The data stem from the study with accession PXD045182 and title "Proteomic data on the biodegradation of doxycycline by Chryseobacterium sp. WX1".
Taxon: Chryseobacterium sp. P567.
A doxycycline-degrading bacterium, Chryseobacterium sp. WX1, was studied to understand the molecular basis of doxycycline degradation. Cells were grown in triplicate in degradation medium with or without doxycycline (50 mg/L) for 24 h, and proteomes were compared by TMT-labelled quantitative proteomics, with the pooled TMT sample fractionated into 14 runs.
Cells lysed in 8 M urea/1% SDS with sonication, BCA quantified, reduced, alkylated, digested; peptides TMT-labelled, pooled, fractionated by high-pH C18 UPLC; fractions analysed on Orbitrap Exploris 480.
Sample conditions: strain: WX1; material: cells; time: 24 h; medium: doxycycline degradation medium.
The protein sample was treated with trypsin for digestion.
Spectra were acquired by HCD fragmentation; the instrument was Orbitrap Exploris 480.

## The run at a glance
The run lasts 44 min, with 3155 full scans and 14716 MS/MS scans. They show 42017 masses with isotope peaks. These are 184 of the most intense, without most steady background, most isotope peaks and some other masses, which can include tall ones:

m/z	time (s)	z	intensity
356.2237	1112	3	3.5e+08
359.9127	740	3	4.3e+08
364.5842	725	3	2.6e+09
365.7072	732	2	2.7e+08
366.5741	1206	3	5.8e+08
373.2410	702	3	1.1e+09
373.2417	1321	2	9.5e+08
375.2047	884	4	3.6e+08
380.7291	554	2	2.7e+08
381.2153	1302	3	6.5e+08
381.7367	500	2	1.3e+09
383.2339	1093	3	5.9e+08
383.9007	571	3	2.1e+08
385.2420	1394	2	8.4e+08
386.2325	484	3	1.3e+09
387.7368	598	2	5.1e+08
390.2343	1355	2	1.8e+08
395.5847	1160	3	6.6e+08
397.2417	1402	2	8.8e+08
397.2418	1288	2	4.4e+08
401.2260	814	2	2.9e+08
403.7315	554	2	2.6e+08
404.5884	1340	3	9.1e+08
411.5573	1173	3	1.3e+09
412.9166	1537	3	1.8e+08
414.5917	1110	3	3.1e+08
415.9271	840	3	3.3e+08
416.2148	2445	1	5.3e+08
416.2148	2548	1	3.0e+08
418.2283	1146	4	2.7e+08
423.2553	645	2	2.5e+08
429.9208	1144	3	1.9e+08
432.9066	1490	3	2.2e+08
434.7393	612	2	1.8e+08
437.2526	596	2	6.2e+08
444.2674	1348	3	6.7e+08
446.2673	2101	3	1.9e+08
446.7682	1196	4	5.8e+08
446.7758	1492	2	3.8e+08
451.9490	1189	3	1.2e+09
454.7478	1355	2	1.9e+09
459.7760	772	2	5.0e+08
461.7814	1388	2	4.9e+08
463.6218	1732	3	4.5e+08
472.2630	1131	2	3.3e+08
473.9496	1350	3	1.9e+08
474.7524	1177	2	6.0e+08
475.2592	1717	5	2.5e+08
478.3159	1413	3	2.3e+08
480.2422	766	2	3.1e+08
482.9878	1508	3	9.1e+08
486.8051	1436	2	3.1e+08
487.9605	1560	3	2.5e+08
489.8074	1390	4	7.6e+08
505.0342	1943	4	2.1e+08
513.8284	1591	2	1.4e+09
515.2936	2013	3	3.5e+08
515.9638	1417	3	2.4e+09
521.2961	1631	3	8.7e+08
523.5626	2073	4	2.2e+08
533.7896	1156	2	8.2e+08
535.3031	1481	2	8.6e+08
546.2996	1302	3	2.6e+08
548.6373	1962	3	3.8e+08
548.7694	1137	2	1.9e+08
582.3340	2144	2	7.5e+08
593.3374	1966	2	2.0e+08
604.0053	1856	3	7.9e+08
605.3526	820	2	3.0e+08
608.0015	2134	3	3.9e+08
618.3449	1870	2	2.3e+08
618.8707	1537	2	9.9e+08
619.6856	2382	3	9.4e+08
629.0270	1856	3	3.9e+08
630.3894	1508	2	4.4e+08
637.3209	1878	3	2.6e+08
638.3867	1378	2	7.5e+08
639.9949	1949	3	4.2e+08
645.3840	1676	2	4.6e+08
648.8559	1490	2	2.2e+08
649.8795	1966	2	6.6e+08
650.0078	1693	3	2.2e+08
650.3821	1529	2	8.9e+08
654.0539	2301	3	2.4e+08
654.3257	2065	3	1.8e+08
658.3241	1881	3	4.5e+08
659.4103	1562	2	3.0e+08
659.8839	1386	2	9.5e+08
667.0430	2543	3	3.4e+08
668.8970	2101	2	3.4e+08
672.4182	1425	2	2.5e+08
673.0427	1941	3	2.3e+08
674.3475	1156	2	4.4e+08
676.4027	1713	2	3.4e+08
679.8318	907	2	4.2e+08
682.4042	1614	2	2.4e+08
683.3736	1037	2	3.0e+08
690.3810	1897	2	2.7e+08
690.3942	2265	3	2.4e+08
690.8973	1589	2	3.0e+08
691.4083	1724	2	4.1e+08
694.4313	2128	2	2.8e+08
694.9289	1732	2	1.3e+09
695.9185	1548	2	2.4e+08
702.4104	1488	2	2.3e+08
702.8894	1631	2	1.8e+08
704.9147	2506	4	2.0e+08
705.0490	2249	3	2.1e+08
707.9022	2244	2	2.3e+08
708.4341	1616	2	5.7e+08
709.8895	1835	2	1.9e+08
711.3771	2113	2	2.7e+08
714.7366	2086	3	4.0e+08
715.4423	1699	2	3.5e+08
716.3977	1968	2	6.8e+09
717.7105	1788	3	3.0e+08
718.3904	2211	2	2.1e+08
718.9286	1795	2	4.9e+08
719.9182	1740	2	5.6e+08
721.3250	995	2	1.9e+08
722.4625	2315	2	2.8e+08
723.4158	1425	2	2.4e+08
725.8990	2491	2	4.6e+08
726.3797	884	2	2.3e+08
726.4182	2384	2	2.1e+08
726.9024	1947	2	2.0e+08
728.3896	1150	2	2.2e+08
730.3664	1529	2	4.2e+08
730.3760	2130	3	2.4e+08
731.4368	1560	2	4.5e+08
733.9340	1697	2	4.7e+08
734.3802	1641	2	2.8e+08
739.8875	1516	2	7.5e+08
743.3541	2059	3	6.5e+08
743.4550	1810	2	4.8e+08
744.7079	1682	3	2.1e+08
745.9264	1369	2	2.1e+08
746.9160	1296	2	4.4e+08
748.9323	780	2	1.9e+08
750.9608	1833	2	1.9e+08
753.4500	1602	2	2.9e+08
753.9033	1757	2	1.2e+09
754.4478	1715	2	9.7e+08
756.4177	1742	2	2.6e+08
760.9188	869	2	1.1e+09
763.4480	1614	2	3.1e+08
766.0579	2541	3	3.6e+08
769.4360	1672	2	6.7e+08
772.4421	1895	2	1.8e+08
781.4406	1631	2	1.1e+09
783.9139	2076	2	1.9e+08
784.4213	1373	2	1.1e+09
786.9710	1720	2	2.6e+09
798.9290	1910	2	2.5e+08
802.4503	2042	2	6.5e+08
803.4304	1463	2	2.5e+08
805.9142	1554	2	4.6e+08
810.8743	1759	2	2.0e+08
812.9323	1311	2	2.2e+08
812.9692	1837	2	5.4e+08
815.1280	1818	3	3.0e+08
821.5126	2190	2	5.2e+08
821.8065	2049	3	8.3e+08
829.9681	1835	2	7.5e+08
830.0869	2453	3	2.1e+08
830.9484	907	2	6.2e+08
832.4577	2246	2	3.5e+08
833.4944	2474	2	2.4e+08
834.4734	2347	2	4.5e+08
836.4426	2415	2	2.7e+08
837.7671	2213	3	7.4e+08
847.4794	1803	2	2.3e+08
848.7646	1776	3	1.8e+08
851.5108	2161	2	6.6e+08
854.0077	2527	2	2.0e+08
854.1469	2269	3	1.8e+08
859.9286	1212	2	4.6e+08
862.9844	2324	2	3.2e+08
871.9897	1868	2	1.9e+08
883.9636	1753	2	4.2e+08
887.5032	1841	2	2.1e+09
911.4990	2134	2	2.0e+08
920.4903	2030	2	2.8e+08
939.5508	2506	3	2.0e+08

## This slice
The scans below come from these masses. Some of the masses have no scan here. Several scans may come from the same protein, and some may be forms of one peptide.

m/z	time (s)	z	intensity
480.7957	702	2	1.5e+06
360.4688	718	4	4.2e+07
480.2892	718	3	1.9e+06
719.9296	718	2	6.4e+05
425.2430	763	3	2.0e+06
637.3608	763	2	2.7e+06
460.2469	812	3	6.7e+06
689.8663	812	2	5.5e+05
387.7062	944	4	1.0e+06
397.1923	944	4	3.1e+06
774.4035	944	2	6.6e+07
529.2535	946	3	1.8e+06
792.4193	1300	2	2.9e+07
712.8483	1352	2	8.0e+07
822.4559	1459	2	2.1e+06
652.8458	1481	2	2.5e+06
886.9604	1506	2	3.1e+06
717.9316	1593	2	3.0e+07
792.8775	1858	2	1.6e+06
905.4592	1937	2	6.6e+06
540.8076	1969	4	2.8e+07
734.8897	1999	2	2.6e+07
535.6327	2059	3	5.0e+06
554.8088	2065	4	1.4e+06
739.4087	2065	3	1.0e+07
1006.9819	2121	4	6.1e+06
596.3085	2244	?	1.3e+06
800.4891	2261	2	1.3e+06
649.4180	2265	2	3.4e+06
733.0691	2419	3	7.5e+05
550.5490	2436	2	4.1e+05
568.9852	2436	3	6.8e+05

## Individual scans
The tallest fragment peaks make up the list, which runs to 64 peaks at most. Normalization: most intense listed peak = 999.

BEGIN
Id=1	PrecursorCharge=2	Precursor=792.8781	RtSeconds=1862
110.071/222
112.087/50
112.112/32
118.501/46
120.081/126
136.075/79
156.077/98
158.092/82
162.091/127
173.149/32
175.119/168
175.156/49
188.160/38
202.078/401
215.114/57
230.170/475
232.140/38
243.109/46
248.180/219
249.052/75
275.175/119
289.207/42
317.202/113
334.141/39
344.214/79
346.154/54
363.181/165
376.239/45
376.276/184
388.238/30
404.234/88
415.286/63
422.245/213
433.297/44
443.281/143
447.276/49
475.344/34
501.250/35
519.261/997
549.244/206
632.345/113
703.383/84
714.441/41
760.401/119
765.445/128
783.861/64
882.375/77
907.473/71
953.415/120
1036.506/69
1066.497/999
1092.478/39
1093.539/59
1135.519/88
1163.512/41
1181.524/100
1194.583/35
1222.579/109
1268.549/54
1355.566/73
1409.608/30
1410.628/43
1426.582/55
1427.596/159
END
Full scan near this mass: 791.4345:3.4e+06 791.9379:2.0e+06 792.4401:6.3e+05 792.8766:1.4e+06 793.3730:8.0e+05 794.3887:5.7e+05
Call: (tmt)-SSN(deam)LAGFEGEMGR
Confidence: firm, 99%
Not ruled out: none
Identified fragments:
175.119 → y1
232.140 → y2
363.181 → y3
549.244 → y5
882.375 → y8
953.415 → y9
1066.497 → y10
1181.524 → y11
1268.549 → y12
317.202 → b1
404.234 → b2
519.261 → b3
632.345 → b4
703.383 → b5
760.401 → b6
907.473 → b7
1036.506 → b8
1093.539 → b9
1222.579 → b10
1410.628 → b12
158.092 → y1-NH3
215.114 → y2-NH3
346.154 → y3-NH3
1163.512 → y11-H2O
501.250 → b3-H2O
289.207 → a1
376.239 → a2
1194.583 → a10
334.141 → internal GFE
112.087 → Imm-R-NH3
120.081 → Imm-F
230.170 → tag ion

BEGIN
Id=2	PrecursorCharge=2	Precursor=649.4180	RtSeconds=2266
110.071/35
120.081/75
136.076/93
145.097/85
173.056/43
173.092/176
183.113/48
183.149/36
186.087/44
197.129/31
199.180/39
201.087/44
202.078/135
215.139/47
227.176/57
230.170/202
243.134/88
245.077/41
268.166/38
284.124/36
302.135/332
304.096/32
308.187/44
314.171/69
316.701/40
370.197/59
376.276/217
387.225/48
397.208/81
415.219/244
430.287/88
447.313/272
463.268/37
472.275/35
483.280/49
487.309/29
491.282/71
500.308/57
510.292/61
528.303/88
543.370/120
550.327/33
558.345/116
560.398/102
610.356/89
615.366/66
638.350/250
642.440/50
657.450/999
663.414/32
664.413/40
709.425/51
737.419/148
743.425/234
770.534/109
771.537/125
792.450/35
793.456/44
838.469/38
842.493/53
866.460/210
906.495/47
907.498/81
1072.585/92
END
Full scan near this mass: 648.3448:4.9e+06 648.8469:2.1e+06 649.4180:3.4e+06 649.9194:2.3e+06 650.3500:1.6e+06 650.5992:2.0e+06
Call: TAELLIPLAK(tmt)
Confidence: firm, 99%
Not ruled out: none
Identified fragments:
376.276 → y1
447.313 → y2
560.398 → y3
657.450 → y4
770.534 → y5
173.092 → b2
302.135 → b3
415.219 → b4
528.303 → b5
430.287 → y2-NH3
543.370 → y3-NH3
284.124 → b3-H2O
397.208 → b4-H2O
510.292 → b5-H2O
145.097 → a2
387.225 → a4
500.308 → a5
199.180 → internal LL-CO
201.087 → internal AE
215.139 → internal EL-CO
227.176 → internal LL
243.134 → internal EL
314.171 → internal AEL
230.170 → tag ion

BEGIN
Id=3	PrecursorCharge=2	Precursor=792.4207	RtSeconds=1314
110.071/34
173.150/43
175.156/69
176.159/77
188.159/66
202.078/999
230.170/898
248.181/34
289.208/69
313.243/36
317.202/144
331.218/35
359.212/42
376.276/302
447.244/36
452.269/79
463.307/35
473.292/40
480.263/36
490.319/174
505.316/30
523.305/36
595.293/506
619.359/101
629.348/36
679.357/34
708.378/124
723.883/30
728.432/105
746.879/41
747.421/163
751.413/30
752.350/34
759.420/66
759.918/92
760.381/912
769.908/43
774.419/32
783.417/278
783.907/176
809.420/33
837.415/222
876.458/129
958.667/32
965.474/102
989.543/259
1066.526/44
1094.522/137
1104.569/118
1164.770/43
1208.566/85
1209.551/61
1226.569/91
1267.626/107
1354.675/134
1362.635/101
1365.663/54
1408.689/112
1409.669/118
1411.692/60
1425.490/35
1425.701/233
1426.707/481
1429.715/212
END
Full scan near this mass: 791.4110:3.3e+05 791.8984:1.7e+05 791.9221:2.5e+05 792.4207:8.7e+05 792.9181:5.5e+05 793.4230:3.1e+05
Call: (tmt)-SYDLEQENK(tmt)
Confidence: firm, 99%
Not ruled out: none
Identified fragments:
376.276 → y1
490.319 → y2
619.359 → y3
747.421 → y4
876.458 → y5
989.543 → y6
1104.569 → y7
1267.626 → y8
317.202 → b1
480.263 → b2
595.293 → b3
708.378 → b4
837.415 → b5
965.474 → b6
1094.522 → b7
1208.566 → b8
473.292 → y2-NH3
289.208 → a1
452.269 → a2
809.420 → a5
1066.526 → a7
783.417 → p-H2O(2+)
783.907 → p-NH3(2+)
230.170 → tag ion

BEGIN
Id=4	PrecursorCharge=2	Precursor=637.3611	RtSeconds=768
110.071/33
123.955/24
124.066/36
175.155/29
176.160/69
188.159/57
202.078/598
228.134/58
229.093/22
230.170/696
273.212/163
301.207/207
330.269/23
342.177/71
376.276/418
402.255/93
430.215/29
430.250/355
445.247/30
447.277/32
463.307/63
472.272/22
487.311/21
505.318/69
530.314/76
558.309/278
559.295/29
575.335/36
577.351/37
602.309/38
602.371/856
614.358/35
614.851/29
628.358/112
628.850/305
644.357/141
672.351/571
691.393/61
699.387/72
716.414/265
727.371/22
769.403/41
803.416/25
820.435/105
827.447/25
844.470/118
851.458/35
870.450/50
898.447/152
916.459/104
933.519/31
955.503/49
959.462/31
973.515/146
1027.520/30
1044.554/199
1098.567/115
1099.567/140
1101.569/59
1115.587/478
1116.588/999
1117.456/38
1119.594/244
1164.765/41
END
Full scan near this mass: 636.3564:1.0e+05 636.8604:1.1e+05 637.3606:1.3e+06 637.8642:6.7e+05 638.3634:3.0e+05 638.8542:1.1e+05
Call: (tmt)-AEQNPEK(tmt)
Confidence: firm, 99%
Not ruled out: none
Identified fragments:
376.276 → y1
505.318 → y2
602.371 → y3
716.414 → y4
844.470 → y5
973.515 → y6
301.207 → b1
430.250 → b2
558.309 → b3
672.351 → b4
769.403 → b5
898.447 → b6
487.311 → y2-H2O
699.387 → y4-NH3
827.447 → y5-NH3
955.503 → y6-H2O
273.212 → a1
402.255 → a2
530.314 → a3
644.357 → a4
870.450 → a6
628.358 → p-H2O(2+)
628.850 → p-NH3(2+)
230.170 → tag ion

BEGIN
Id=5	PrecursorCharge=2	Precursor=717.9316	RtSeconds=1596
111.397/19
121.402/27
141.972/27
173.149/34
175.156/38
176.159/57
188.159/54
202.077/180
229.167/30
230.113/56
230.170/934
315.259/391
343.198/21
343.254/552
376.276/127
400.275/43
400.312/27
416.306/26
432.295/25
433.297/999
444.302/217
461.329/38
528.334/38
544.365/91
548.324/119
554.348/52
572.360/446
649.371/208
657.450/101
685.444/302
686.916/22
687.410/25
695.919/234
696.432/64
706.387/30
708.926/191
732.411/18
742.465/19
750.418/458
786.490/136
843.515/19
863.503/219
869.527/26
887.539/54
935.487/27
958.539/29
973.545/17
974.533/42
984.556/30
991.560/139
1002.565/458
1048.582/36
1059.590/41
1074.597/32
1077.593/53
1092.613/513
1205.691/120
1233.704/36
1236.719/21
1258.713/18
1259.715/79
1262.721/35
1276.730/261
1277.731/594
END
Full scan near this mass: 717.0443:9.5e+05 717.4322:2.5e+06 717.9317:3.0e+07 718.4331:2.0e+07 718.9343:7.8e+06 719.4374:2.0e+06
Call: (tmt)-ITQITTDGK(tmt)
Confidence: firm, 99%
Not ruled out: none
Identified fragments:
376.276 → y1
433.297 → y2
548.324 → y3
649.371 → y4
750.418 → y5
863.503 → y6
991.560 → y7
1092.613 → y8
343.254 → b1
444.302 → b2
572.360 → b3
685.444 → b4
786.490 → b5
887.539 → b6
1002.565 → b7
1059.590 → b8
732.411 → y5-H2O
973.545 → y7-H2O
974.533 → y7-NH3
1074.597 → y8-H2O
554.348 → b3-H2O
869.527 → b6-H2O
984.556 → b7-H2O
315.259 → a1
416.306 → a2
544.365 → a3
657.450 → a4
708.926 → p-H2O(2+)
230.113 → internal TQ
343.198 → internal TQI
230.170 → tag ion

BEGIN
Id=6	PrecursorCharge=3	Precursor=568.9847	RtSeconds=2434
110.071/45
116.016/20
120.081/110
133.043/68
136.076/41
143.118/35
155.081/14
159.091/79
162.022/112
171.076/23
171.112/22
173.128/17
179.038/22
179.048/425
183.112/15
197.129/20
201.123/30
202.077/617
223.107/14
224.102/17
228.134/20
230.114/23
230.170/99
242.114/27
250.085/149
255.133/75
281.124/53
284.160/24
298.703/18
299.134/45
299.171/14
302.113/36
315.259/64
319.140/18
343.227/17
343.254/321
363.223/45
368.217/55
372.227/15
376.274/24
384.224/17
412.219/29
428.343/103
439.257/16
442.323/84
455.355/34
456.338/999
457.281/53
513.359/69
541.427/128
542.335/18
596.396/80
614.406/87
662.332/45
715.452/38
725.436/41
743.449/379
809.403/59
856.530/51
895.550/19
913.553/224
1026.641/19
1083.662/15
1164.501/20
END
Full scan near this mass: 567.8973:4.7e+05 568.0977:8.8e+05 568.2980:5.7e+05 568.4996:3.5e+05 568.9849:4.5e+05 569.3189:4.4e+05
Call: (tmt)-IVATEIGLGATSIAC(cam)
Confidence: firm, 99%
Not ruled out: none
Identified fragments:
179.048 → y1
250.085 → y2
343.254 → b1
442.323 → b2
513.359 → b3
614.406 → b4
743.449 → b5
856.530 → b6
913.553 → b7
1026.641 → b8
1083.662 → b9
596.396 → b4-H2O
725.436 → b5-H2O
895.550 → b7-H2O
315.259 → a1
715.452 → a5
228.134 → internal GLG
230.114 → internal GAT
299.171 → internal GLGA
133.043 → Imm-C(cam)
230.170 → tag ion

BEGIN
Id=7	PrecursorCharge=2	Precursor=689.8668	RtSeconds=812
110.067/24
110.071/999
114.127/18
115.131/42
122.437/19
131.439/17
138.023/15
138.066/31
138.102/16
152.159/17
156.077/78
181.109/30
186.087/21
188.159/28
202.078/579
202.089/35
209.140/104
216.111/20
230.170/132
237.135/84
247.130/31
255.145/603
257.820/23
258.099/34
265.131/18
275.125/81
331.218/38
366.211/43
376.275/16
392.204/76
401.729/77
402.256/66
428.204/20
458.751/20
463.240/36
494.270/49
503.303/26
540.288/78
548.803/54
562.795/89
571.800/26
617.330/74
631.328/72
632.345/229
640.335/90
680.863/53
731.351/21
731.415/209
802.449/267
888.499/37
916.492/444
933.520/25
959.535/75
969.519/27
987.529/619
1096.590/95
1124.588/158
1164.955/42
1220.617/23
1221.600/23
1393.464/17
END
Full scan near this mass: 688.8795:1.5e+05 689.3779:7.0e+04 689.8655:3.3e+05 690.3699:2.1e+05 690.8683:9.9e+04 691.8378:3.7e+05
Call: (tmt)-TATEVANAHHV
Confidence: firm, 99%
Not ruled out: none
Identified fragments:
255.145 → y2
392.204 → y3
463.240 → y4
331.218 → b1
402.256 → b2
503.303 → b3
632.345 → b4
731.415 → b5
802.449 → b6
916.492 → b7
987.529 → b8
1124.588 → b9
562.795 → b9(2+)
631.328 → b10(2+)
237.135 → y2-H2O
969.519 → b8-H2O
888.499 → a7
959.535 → a8
1096.590 → a9
680.863 → p-H2O(2+)
186.087 → internal AN
247.130 → internal HH-CO
275.125 → internal HH
110.071 → Imm-H
230.170 → tag ion

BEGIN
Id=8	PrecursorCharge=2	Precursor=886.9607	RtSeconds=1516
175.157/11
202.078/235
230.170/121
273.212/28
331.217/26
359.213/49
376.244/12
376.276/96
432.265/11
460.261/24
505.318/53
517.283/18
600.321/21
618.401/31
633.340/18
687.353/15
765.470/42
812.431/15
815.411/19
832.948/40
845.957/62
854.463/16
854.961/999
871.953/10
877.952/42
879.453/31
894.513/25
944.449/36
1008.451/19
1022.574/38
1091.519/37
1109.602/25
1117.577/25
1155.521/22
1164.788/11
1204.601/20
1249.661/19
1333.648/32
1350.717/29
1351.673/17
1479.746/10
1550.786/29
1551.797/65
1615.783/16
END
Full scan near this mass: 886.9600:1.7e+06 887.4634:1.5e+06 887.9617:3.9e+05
Call: (tmt)-ETGM(ox)SQEFIEK(tmt)
Confidence: firm, 99%
Not ruled out: none
Identified fragments:
376.276 → y1
505.318 → y2
618.401 → y3
765.470 → y4
894.513 → y5
1022.574 → y6
1109.602 → y7
359.213 → b1
460.261 → b2
517.283 → b3
1008.451 → b7
1155.521 → b8
1249.661 → y9-CH4SO
1350.717 → y10-CH4SO
600.321 → b4-CH4SO
687.353 → b5-CH4SO
815.411 → b6-CH4SO
944.449 → b7-CH4SO
1091.519 → b8-CH4SO
1204.601 → b9-CH4SO
1333.648 → b10-CH4SO
331.217 → a1
432.265 → a2
854.961 → p-CH4SO(2+)
877.952 → p-H2O(2+)
230.170 → tag ion

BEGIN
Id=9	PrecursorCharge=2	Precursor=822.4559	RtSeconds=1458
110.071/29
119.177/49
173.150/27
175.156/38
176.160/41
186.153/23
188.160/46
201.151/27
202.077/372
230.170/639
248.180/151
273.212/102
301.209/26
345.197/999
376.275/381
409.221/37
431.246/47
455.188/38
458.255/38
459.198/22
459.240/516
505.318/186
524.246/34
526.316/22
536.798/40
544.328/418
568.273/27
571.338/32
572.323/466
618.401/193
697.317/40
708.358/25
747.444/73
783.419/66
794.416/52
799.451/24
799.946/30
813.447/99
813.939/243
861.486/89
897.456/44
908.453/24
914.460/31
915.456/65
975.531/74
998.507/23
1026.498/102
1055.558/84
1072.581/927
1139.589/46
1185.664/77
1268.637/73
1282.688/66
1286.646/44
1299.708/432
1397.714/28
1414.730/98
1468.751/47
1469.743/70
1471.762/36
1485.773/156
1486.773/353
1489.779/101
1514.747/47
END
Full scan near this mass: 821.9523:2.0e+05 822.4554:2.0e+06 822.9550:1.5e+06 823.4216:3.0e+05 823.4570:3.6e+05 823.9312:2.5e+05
Call: (tmt)-N(deam)NIPNNELEK(tmt)
Confidence: firm, 99%
Not ruled out: none
Identified fragments:
376.275 → y1
505.318 → y2
618.401 → y3
747.444 → y4
861.486 → y5
431.246 → y5(2+)
975.531 → y6
1072.581 → y7
536.798 → y7(2+)
1185.664 → y8
1299.708 → y9
345.197 → b1
459.240 → b2
572.323 → b3
783.419 → b5
897.456 → b6
1026.498 → b7
1139.589 → b8
1268.637 → b9
1055.558 → y7-NH3
1282.688 → y9-NH3
544.328 → a3
998.507 → a7
813.447 → p-H2O(2+)
813.939 → p-NH3(2+)
455.188 → internal PNNE
568.273 → internal PNNEL
697.317 → internal PNNELE
230.170 → tag ion

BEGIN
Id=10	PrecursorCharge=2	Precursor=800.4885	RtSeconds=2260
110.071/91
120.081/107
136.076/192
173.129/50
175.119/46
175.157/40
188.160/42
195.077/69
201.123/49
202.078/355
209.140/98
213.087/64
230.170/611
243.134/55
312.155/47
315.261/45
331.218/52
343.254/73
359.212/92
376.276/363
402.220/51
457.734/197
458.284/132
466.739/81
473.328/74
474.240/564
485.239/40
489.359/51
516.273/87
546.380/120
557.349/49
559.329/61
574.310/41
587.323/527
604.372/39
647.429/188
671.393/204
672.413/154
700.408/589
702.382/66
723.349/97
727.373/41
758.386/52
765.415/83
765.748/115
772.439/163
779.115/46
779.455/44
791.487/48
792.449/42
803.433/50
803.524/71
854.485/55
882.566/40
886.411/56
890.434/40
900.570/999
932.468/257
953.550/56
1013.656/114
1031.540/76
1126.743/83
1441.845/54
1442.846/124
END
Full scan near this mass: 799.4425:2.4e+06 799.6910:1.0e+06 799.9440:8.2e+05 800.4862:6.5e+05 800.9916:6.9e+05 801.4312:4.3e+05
Call: (tmt)-EN(deam)LLPGVTGLK(tmt)
Confidence: firm, 99%
Not ruled out: none
Identified fragments:
376.276 → y1
489.359 → y2
546.380 → y3
647.429 → y4
803.524 → y6
900.570 → y7
1013.656 → y8
1126.743 → y9
359.212 → b1
474.240 → b2
587.323 → b3
700.408 → b4
854.485 → b6
953.550 → b7
882.566 → y7-H2O
779.455 → b5-H2O
331.218 → a1
559.329 → a3
672.413 → a4
791.487 → p-H2O(2+)
173.129 → internal VT-CO
201.123 → internal VT
230.170 → tag ion

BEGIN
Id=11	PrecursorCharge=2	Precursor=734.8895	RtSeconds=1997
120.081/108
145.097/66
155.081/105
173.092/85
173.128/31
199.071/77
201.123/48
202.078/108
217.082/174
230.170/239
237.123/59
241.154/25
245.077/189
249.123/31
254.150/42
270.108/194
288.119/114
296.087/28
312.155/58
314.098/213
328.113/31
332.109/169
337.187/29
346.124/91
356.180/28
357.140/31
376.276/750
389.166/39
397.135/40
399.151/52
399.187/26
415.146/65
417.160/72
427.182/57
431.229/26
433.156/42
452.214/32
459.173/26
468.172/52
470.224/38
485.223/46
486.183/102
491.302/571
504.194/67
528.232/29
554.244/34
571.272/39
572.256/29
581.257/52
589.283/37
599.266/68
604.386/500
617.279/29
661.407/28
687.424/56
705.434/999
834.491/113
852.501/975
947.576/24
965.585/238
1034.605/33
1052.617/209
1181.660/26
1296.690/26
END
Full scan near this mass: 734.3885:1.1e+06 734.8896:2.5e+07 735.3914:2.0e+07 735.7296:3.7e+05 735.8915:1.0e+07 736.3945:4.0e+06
Call: ATDESLFTLDK(tmt)
Confidence: firm, 99%
Not ruled out: none
Identified fragments:
376.276 → y1
491.302 → y2
604.386 → y3
705.434 → y4
852.501 → y5
965.585 → y6
1052.617 → y7
1181.660 → y8
1296.690 → y9
173.092 → b2
288.119 → b3
417.160 → b4
504.194 → b5
617.279 → b6
687.424 → y4-H2O
834.491 → y5-H2O
947.576 → y6-H2O
1034.605 → y7-H2O
155.081 → b2-H2O
270.108 → b3-H2O
399.151 → b4-H2O
486.183 → b5-H2O
599.266 → b6-H2O
145.097 → a2
389.166 → a4
589.283 → a6
173.128 → internal SL-CO
199.071 → internal TD-H2O
201.123 → internal SL
217.082 → internal TD
245.077 → internal DE
249.123 → internal FT
314.098 → internal DES-H2O
328.113 → internal TDE-H2O
332.109 → internal DES
346.124 → internal TDE
433.156 → internal TDES
120.081 → Imm-F
230.170 → tag ion

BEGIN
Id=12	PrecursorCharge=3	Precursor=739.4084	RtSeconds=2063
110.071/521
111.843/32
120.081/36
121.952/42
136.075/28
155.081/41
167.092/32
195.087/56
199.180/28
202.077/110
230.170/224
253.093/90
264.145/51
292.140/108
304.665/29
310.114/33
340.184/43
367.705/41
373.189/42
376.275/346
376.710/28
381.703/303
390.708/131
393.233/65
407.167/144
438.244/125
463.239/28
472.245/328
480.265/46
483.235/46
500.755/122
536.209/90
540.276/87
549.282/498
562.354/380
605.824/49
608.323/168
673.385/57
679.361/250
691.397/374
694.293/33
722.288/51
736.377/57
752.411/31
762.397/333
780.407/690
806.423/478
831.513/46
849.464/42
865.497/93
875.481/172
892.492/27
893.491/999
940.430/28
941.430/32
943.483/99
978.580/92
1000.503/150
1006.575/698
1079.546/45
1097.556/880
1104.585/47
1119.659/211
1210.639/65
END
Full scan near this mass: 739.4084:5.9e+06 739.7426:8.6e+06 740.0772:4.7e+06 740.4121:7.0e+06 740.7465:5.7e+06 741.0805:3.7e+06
Call: (tmt)-YSQATLIIPGHDEWK(tmt)
Confidence: firm, 99%
Not ruled out: none
Identified fragments:
376.275 → y1
562.354 → y2
691.397 → y3
806.423 → y4
943.483 → y5
472.245 → y5(2+)
1000.503 → y6
500.755 → y6(2+)
1097.556 → y7
549.282 → y7(2+)
1210.639 → y8
605.824 → y8(2+)
393.233 → b1
480.265 → b2
608.323 → b3
679.361 → b4
780.407 → b5
893.491 → b6
1006.575 → b7
1119.659 → b8
673.385 → y3-H2O
463.239 → y5-H2O(2+)
1079.546 → y7-H2O
540.276 → y7-H2O(2+)
762.397 → b5-H2O
875.481 → b6-H2O
752.411 → a5
865.497 → a6
978.580 → a7
155.081 → internal PG
167.092 → internal GH-CO
195.087 → internal GH
253.093 → internal HD
292.140 → internal PGH
310.114 → internal GHD
407.167 → internal PGHD
536.209 → internal PGHDE
722.288 → internal PGHDEW
110.071 → Imm-H
136.075 → Imm-Y
230.170 → tag ion

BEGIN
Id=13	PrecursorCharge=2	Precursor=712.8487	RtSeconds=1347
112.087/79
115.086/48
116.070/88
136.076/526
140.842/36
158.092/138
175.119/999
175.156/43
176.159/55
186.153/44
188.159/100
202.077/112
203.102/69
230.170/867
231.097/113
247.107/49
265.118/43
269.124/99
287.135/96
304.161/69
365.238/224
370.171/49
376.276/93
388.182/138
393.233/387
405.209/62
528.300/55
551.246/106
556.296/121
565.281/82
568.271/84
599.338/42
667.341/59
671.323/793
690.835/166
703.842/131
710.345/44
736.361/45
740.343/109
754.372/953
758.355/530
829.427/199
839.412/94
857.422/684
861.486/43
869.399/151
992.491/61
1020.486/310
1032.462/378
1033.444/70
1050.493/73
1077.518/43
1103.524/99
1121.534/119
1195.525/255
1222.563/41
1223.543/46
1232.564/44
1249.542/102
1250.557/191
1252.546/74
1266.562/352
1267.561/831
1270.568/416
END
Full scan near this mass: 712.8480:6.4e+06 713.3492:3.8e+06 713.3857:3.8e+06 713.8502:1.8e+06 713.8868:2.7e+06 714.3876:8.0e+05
Call: (tmt)-YYDSVYTER
Confidence: firm, 99%
Not ruled out: none
Identified fragments:
175.119 → y1
304.161 → y2
405.209 → y3
568.271 → y4
667.341 → y5
754.372 → y6
869.399 → y7
1032.462 → y8
393.233 → b1
556.296 → b2
671.323 → b3
758.355 → b4
857.422 → b5
1020.486 → b6
1121.534 → b7
158.092 → y1-NH3
287.135 → y2-NH3
388.182 → y3-NH3
551.246 → y4-NH3
736.361 → y6-H2O
740.343 → b4-H2O
839.412 → b5-H2O
1103.524 → b7-H2O
1232.564 → b8-H2O
365.238 → a1
528.300 → a2
829.427 → a5
992.491 → a6
703.842 → p-H2O(2+)
203.102 → internal TE-CO
231.097 → internal TE
247.107 → internal YT-H2O
265.118 → internal YT
112.087 → Imm-R-NH3
136.076 → Imm-Y
230.170 → tag ion

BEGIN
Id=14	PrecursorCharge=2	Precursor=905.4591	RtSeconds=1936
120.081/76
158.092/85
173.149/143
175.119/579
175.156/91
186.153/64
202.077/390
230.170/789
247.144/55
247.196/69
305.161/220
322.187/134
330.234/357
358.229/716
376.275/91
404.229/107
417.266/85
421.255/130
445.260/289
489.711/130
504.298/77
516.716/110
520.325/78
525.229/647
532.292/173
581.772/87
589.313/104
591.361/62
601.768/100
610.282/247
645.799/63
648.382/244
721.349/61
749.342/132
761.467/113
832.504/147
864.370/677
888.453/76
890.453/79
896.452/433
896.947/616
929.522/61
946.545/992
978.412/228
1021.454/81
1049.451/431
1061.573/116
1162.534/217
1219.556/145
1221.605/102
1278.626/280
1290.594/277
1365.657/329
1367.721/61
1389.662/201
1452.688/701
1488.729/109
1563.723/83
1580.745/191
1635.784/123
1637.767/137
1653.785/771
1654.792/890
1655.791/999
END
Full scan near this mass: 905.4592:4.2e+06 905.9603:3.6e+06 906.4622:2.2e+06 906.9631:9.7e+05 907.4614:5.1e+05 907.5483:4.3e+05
Call: (tmt)-QSSGC(cam)DNALGAVVFR
Confidence: firm, 99%
Not ruled out: none
Identified fragments:
175.119 → y1
322.187 → y2
421.255 → y3
520.325 → y4
591.361 → y5
648.382 → y6
761.467 → y7
832.504 → y8
946.545 → y9
1061.573 → y10
1221.605 → y11
1278.626 → y12
1365.657 → y13
1452.688 → y14
358.229 → b1
445.260 → b2
532.292 → b3
589.313 → b4
749.342 → b5
864.370 → b6
978.412 → b7
1049.451 → b8
1162.534 → b9
1219.556 → b10
1290.594 → b11
1389.662 → b12
1488.729 → b13
1635.784 → b14
158.092 → y1-NH3
305.161 → y2-NH3
404.229 → y3-NH3
929.522 → y9-NH3
330.234 → a1
417.266 → a2
504.298 → a3
721.349 → a5
1021.454 → a8
896.452 → p-H2O(2+)
896.947 → p-NH3(2+)
247.144 → internal VF
120.081 → Imm-F
230.170 → tag ion

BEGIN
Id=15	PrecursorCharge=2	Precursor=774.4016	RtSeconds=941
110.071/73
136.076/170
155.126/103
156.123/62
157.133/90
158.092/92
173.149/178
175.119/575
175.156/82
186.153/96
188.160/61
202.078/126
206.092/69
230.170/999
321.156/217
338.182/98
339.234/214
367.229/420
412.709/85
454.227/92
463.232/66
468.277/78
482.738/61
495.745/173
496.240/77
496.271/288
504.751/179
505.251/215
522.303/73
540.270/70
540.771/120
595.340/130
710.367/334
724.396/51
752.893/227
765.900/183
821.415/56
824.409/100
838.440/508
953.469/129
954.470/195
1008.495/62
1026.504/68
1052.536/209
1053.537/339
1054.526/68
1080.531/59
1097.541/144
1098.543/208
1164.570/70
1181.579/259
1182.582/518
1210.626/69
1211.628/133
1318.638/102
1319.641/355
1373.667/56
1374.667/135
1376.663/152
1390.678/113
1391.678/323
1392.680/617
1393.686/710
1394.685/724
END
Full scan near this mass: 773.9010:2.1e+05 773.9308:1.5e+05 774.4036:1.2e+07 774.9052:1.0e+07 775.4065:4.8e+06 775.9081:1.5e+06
Call: (tmt)-HEVDNTTAIYR
Confidence: firm, 99%
Not ruled out: none
Identified fragments:
175.119 → y1
338.182 → y2
522.303 → y4
724.396 → y6
838.440 → y7
953.469 → y8
1052.536 → y9
1181.579 → y10
367.229 → b1
496.271 → b2
595.340 → b3
710.367 → b4
824.409 → b5
412.709 → b5(2+)
463.232 → b6(2+)
1026.504 → b7
1097.541 → b8
1210.626 → b9
158.092 → y1-NH3
321.156 → y2-NH3
821.415 → y7-NH3
454.227 → b6-H2O(2+)
1008.495 → b7-H2O
504.751 → b7-H2O(2+)
540.270 → b8-H2O(2+)
339.234 → a1
468.277 → a2
110.071 → Imm-H
136.076 → Imm-Y
230.170 → tag ion
505.251 → b7-H2O(2+) 13C

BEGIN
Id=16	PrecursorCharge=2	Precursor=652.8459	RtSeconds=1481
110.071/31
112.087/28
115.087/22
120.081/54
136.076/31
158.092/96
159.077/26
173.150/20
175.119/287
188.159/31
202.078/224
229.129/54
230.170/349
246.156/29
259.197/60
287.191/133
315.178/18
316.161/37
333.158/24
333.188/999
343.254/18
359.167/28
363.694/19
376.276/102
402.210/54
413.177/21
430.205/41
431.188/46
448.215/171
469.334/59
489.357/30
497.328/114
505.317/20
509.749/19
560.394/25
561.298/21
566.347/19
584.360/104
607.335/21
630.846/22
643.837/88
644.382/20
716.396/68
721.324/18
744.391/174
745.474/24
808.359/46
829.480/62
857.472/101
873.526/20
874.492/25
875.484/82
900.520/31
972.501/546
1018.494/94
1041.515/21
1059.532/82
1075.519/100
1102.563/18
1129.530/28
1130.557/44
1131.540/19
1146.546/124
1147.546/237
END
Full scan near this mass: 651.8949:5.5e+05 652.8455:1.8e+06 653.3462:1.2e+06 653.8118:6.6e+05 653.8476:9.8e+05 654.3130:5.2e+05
Call: (tmt)-GPLSC(cam)LN(deam)SAR
Confidence: firm, 99%
Not ruled out: none
Identified fragments:
175.119 → y1
246.156 → y2
333.188 → y3
448.215 → y4
561.298 → y5
721.324 → y6
808.359 → y7
1018.494 → y9
509.749 → y9(2+)
287.191 → b1
497.328 → b3
584.360 → b4
744.391 → b5
857.472 → b6
972.501 → b7
1059.532 → b8
158.092 → y1-NH3
229.129 → y2-NH3
315.178 → y3-H2O
316.161 → y3-NH3
430.205 → y4-H2O
431.188 → y4-NH3
566.347 → b4-H2O
1041.515 → b8-H2O
259.197 → a1
469.334 → a3
716.396 → a5
829.480 → a6
643.837 → p-H2O(2+)
159.077 → internal SA
112.087 → Imm-R-NH3
230.170 → tag ion

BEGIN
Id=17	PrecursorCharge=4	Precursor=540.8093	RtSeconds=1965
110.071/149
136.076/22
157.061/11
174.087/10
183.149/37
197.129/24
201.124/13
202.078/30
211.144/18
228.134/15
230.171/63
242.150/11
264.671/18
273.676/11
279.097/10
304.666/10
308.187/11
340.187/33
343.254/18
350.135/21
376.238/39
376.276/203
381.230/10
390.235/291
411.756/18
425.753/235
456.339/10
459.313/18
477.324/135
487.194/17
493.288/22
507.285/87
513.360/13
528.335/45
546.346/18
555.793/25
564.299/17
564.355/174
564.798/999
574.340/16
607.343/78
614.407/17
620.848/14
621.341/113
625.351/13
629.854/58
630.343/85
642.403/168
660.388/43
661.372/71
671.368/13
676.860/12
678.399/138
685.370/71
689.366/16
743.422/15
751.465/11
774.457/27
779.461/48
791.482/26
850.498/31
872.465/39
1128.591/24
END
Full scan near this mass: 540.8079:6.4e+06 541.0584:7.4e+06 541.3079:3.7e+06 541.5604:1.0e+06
Call: (tmt)-LLGEHAYDIQINSTK(tmt)
Confidence: firm, 99%
Not ruled out: none
Identified fragments:
376.276 → y1
477.324 → y2
564.355 → y3
678.399 → y4
791.482 → y5
343.254 → b1
456.339 → b2
513.360 → b3
642.403 → b4
779.461 → b5
390.235 → b5(2+)
850.498 → b6
425.753 → b6(2+)
507.285 → b7(2+)
1128.591 → b8
564.798 → b8(2+)
621.341 → b9(2+)
685.370 → b10(2+)
459.313 → y2-H2O
546.346 → y3-H2O
273.676 → y3-H2O(2+)
660.388 → y4-H2O
661.372 → y4-NH3
774.457 → y5-NH3
381.230 → b5-H2O(2+)
555.793 → b8-H2O(2+)
676.860 → b10-NH3(2+)
614.407 → a4
751.465 → a5
228.134 → internal IN
242.150 → internal IQ
279.097 → internal YD
350.135 → internal AYD
487.194 → internal HAYD
110.071 → Imm-H
136.076 → Imm-Y
230.171 → tag ion

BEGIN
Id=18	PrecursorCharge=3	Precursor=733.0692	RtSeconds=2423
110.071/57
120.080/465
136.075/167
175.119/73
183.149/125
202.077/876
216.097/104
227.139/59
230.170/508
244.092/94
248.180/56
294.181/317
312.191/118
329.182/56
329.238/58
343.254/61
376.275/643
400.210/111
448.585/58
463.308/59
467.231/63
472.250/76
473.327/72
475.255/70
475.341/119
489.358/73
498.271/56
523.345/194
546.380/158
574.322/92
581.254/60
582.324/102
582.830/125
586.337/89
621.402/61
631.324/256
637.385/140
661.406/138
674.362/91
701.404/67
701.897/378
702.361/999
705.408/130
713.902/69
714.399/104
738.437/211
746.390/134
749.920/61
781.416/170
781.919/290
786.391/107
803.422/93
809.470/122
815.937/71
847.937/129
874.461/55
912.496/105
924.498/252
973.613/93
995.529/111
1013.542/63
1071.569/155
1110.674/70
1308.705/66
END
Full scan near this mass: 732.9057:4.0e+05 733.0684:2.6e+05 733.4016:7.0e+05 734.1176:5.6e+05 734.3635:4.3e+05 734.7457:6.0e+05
Call: (tmt)-GESGAAPITLFDATNFK(tmt)
Confidence: firm, 99%
Not ruled out: none
Identified fragments:
376.275 → y1
523.345 → y2
637.385 → y3
738.437 → y4
809.470 → y5
924.498 → y6
1071.569 → y7
631.324 → b5
702.361 → b6
912.496 → b8
1013.542 → b9
995.529 → b9-H2O
674.362 → a6
216.097 → internal SGA
294.181 → internal PIT-H2O
312.191 → internal PIT
120.080 → Imm-F
230.170 → tag ion

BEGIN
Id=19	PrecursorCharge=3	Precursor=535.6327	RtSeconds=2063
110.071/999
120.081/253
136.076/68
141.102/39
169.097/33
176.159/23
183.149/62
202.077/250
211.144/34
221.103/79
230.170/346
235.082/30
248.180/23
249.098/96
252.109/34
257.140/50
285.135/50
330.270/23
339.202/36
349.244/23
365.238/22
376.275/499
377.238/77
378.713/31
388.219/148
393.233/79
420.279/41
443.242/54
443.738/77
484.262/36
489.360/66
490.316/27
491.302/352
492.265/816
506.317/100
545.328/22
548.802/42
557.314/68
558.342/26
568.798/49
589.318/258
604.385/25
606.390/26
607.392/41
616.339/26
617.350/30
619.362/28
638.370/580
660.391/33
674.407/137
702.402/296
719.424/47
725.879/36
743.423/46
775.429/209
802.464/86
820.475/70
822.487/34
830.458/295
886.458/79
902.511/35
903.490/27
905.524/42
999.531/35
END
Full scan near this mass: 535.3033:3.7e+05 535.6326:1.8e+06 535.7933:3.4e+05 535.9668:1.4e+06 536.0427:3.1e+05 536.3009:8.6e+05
Call: (tmt)-FDPLQHFDK(tmt)
Confidence: firm, 99%
Not ruled out: none
Identified fragments:
376.275 → y1
491.302 → y2
638.370 → y3
775.429 → y4
388.219 → y4(2+)
903.490 → y5
557.314 → y7(2+)
377.238 → b1
492.265 → b2
589.318 → b3
702.402 → b4
830.458 → b5
484.262 → b6(2+)
886.458 → y5-NH3
443.242 → y5-H2O(2+)
443.738 → y5-NH3(2+)
349.244 → a1
674.407 → a4
802.464 → a5
183.149 → internal PL-CO
211.144 → internal PL
257.140 → internal HF-CO
285.135 → internal HF
339.202 → internal PLQ
110.071 → Imm-H
120.081 → Imm-F
230.170 → tag ion

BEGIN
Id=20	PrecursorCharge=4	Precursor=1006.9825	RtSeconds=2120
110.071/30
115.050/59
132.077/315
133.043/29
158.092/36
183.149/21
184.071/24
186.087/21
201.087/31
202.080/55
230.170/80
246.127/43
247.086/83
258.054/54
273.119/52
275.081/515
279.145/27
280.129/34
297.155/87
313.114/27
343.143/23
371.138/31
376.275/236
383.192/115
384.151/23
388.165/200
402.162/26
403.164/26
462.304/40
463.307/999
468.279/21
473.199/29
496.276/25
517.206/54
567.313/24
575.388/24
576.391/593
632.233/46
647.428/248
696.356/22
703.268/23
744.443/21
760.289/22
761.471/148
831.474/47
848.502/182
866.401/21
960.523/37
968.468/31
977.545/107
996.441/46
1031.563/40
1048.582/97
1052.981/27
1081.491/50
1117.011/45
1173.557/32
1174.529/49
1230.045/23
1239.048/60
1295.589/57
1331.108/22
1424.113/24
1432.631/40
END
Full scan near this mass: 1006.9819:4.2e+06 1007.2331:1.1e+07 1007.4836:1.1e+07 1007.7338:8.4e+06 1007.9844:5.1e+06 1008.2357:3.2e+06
Call: NC(cam)LEDAGLTADEVDHINMHGTSTPLGDIAESNAISK(tmt)
Confidence: good, 90%
Not ruled out: none
Identified fragments:
376.275 → y1
463.307 → y2
576.391 → y3
647.428 → y4
761.471 → y5
848.502 → y6
977.545 → y7
1048.582 → y8
275.081 → b2
388.165 → b3
517.206 → b4
632.233 → b5
703.268 → b6
760.289 → b7
1432.631 → b27(2+)
744.443 → y5-NH3
831.474 → y6-NH3
960.523 → y7-NH3
1031.563 → y8-NH3
258.054 → b2-NH3
371.138 → b3-NH3
1424.113 → b27-NH3(2+)
247.086 → a2
158.092 → internal NA-CO
184.071 → internal SN-H2O
186.087 → internal NA
201.087 → internal AE
202.080 → internal SN
273.119 → internal SNA
383.192 → internal PLGD
402.162 → internal AESN
403.164 → internal C(cam)LE
496.276 → internal PLGDI
567.313 → internal PLGDIA
110.071 → Imm-H
133.043 → Imm-C(cam)
230.170 → tag ion

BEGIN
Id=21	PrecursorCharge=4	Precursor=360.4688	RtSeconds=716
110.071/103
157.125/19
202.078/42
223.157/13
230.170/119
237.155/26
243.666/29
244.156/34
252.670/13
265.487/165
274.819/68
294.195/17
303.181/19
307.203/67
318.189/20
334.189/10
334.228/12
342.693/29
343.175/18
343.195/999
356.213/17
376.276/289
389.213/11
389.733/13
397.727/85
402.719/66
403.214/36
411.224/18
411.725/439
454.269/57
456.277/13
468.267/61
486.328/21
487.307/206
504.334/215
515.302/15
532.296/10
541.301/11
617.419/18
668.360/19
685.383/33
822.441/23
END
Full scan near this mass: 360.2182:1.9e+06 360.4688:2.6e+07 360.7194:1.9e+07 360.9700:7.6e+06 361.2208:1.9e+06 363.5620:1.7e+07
Call: (tmt)-SRPDHIQK(tmt)
Confidence: firm, 99%
Not ruled out: none
Identified fragments:
376.276 → y1
504.334 → y2
252.670 → y2(2+)
617.419 → y3
237.155 → b2(2+)
685.383 → b4
343.195 → b4(2+)
822.441 → b5
411.725 → b5(2+)
274.819 → b5(3+)
468.267 → b6(2+)
532.296 → b7(2+)
486.328 → y2-H2O
487.307 → y2-NH3
244.156 → y2-NH3(2+)
456.277 → b2-NH3
668.360 → b4-NH3
334.189 → b4-H2O(2+)
402.719 → b5-H2O(2+)
403.214 → b5-NH3(2+)
356.213 → p-NH3(4+)
110.071 → Imm-H
230.170 → tag ion

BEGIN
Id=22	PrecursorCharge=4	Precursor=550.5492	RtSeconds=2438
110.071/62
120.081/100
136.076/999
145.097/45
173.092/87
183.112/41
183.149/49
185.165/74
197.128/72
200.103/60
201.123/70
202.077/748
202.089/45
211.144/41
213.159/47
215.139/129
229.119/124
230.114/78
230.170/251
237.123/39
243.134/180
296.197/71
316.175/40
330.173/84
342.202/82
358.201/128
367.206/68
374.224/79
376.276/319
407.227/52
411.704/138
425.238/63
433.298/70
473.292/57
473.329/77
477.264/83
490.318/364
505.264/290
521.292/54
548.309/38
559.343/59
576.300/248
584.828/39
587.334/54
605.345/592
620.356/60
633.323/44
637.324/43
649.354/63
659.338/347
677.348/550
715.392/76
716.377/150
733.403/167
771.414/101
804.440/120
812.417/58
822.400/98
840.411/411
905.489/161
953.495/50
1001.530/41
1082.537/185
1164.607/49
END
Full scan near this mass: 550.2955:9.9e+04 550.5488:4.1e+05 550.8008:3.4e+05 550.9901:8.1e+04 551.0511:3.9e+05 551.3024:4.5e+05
Call: (tmt)-SGMATYLEVITAQN(deam)NK(tmt)
Confidence: firm, 99%
Not ruled out: none
Identified fragments:
376.276 → y1
490.318 → y2
605.345 → y3
733.403 → y4
367.206 → y4(2+)
804.440 → y5
905.489 → y6
374.224 → b2
505.264 → b3
576.300 → b4
677.348 → b5
840.411 → b6
953.495 → b7
1082.537 → b8
473.292 → y2-NH3
587.334 → y3-H2O
715.392 → y4-H2O
716.377 → y4-NH3
659.338 → b5-H2O
822.400 → b6-H2O
477.264 → a3
548.309 → a4
649.354 → a5
812.417 → a6
145.097 → internal AT-CO
173.092 → internal AT
185.165 → internal VI-CO
197.128 → internal IT-H2O
200.103 → internal AQ
201.123 → internal EV-CO
213.159 → internal VI
215.139 → internal IT
229.119 → internal EV
243.134 → internal LE
342.202 → internal LEV
136.076 → Imm-Y
230.170 → tag ion

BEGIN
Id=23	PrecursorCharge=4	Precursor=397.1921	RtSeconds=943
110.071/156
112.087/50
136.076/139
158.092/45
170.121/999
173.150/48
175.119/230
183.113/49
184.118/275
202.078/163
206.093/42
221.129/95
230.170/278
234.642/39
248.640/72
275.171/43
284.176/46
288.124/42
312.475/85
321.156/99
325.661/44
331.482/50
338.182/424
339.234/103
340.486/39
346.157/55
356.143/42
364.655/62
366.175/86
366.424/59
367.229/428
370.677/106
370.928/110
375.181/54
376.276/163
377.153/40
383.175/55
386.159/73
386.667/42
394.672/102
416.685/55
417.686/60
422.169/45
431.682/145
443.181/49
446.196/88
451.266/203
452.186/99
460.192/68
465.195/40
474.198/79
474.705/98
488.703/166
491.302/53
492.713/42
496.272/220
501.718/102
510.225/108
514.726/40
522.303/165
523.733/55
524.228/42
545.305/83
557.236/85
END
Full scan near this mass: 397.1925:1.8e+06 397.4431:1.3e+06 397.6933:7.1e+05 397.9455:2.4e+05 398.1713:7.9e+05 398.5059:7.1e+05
Against scan 15, the neutral mass is about 37.95 Da heavier. The peaks in common include that scan's b1, b2, y1, y2 and y4. Moved by the same mass, divided by the ion's charge: that scan's b5(2+) to 431.682.
Call: (tmt)-HEVDNTTAIYR and a calcium ion in place of two protons (+37.947 Da), position not fixed by the fragments
Confidence: good, 90%
Not ruled out: none
Identified fragments:
175.119 → y1
338.182 → y2
451.266 → y3
522.303 → y4
367.229 → b1
184.118 → b1(2+)
496.272 → b2
248.640 → b2(2+)
431.682 → b5(2+)
158.092 → y1-NH3
321.156 → y2-NH3
339.234 → a1
110.071 → Imm-H
112.087 → Imm-R-NH3
136.076 → Imm-Y
230.170 → tag ion

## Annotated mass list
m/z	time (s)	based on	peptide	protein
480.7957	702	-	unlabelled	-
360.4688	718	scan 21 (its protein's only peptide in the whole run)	(tmt)-SRPDHIQK(tmt)	Amidohydrolase (A0AAD1DU10) (rests on one peptide)
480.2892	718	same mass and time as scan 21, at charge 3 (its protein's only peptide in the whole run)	(tmt)-SRPDHIQK(tmt)	Amidohydrolase (A0AAD1DU10) (rests on one peptide)
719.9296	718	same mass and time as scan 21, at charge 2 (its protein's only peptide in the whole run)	(tmt)-SRPDHIQK(tmt)	Amidohydrolase (A0AAD1DU10) (rests on one peptide)
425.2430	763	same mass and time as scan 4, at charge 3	(tmt)-AEQNPEK(tmt)	Insulinase family protein (A0A411DN86)
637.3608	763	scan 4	(tmt)-AEQNPEK(tmt)	Insulinase family protein (A0A411DN86)
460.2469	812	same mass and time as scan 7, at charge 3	(tmt)-TATEVANAHHV	chorismate mutase (A0A411DT62)
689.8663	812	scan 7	(tmt)-TATEVANAHHV	chorismate mutase (A0A411DT62)
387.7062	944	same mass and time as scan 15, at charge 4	(tmt)-HEVDNTTAIYR	a variant or close relative of Ferritin (A0A1Z3W1B4)
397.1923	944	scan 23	(tmt)-HEVDNTTAIYR plus a calcium ion in place of two protons (+37.947 Da), site not determined	a variant or close relative of Ferritin (A0A1Z3W1B4)
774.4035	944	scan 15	(tmt)-HEVDNTTAIYR	a variant or close relative of Ferritin (A0A1Z3W1B4)
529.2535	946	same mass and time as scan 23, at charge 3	(tmt)-HEVDNTTAIYR + a calcium ion in place of two protons (+37.947 Da) (site open)	a variant or close relative of Ferritin (A0A1Z3W1B4)
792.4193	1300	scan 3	(tmt)-SYDLEQENK(tmt)	Bifunctional (P)ppGpp synthetase/guanosine-3',5'-bis(Diphosphate) 3'-pyrophosphohydrolase (A0A411DM37)
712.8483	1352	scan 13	(tmt)-YYDSVYTER	S9 family peptidase (A0A411DPV5)
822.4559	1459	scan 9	(tmt)-N(deam)NIPNNELEK(tmt)	Insulinase family protein (A0A411DN86)
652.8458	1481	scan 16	(tmt)-GPLSC(cam)LN(deam)SAR	glutaryl-CoA dehydrogenase (ETF) (A0AAD0YPS6)
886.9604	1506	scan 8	(tmt)-ETGM(ox)SQEFIEK(tmt)	chorismate mutase (A0A411DT62)
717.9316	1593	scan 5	(tmt)-ITQITTDGK(tmt)	S9 family peptidase (A0A411DPV5)
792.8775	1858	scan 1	(tmt)-SSN(deam)LAGFEGEMGR	chorismate mutase (A0A411DT62)
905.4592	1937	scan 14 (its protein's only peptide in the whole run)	(tmt)-QSSGC(cam)DNALGAVVFR	L,D-transpeptidase (A0A411DU91) (rests on one peptide)
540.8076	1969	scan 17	(tmt)-LLGEHAYDIQINSTK(tmt)	fabF
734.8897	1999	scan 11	ATDESLFTLDK(tmt)	Ferritin (A0A1Z3W1B4)
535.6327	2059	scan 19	(tmt)-FDPLQHFDK(tmt)	fabF
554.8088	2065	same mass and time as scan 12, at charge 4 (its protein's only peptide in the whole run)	(tmt)-YSQATLIIPGHDEWK(tmt)	blaIND (rests on one peptide)
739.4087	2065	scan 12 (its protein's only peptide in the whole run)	(tmt)-YSQATLIIPGHDEWK(tmt)	blaIND (rests on one peptide)
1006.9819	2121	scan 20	NC(cam)LEDAGLTADEVDHINMHGTSTPLGDIAESNAISK(tmt)	fabF
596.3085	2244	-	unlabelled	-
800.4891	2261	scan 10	(tmt)-EN(deam)LLPGVTGLK(tmt)	glutaryl-CoA dehydrogenase (ETF) (A0AAD0YPS6)
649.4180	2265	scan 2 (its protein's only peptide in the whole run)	TAELLIPLAK(tmt)	TolC family protein (A0A4U8VQS7) (rests on one peptide)
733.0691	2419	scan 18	(tmt)-GESGAAPITLFDATNFK(tmt)	fabF
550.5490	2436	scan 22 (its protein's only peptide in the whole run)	(tmt)-SGMATYLEVITAQN(deam)NK(tmt)	TolC family protein (A0A4U8VQS7) (rests on one peptide)
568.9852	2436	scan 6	(tmt)-IVATEIGLGATSIAC(cam)	Bifunctional (P)ppGpp synthetase/guanosine-3',5'-bis(Diphosphate) 3'-pyrophosphohydrolase (A0A411DM37)

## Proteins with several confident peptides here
- Scans 1, 7 and 8: 3 peptides of chorismate mutase (EU348_21155, A0A411DT62, Chryseobacterium indologenes). These scans cover residues 85-95, 261-273 and 329-339 of its 359 residues.
- Scans 2 and 22: 2 peptides of TolC family protein (EG352_15455, A0A4U8VQS7, Chryseobacterium indologenes). These scans cover residues 234-243 and 426-441 of its 471 residues.
- Scans 3 and 6: 2 peptides of Bifunctional (P)ppGpp synthetase/guanosine-3',5'-bis(Diphosphate) 3'-pyrophosphohydrolase (EU348_09635, A0A411DM37, Chryseobacterium indologenes). These scans cover residues 2-10 and 67-81 of its 736 residues.
- Scans 4 and 9: 2 peptides of Insulinase family protein (EU348_11810, A0A411DN86, Chryseobacterium indologenes). These scans cover residues 110-116 and 165-174 of its 955 residues.
- Scans 5 and 13: 2 peptides of S9 family peptidase (EU348_14890, A0A411DPV5, Chryseobacterium indologenes). These scans cover residues 155-163 and 610-618 of its 709 residues.
- Scans 10 and 16: 2 peptides of glutaryl-CoA dehydrogenase (ETF) (EG352_01720, A0AAD0YPS6, Chryseobacterium indologenes). These scans cover residues 232-252 of its 392 residues.
- Scans 11, 15 and 23: 2 peptides of Ferritin (EG352_05005, A0A1Z3W1B4, Chryseobacterium indologenes) or of its close relatives.
- Scans 17, 18, 19 and 20: 4 peptides of 3-oxoacyl-[acyl-carrier-protein] synthase 2 (fabF, A0A411DI30, Chryseobacterium indologenes). These scans cover residues 31-47, 57-65 and 286-336 of its 414 residues.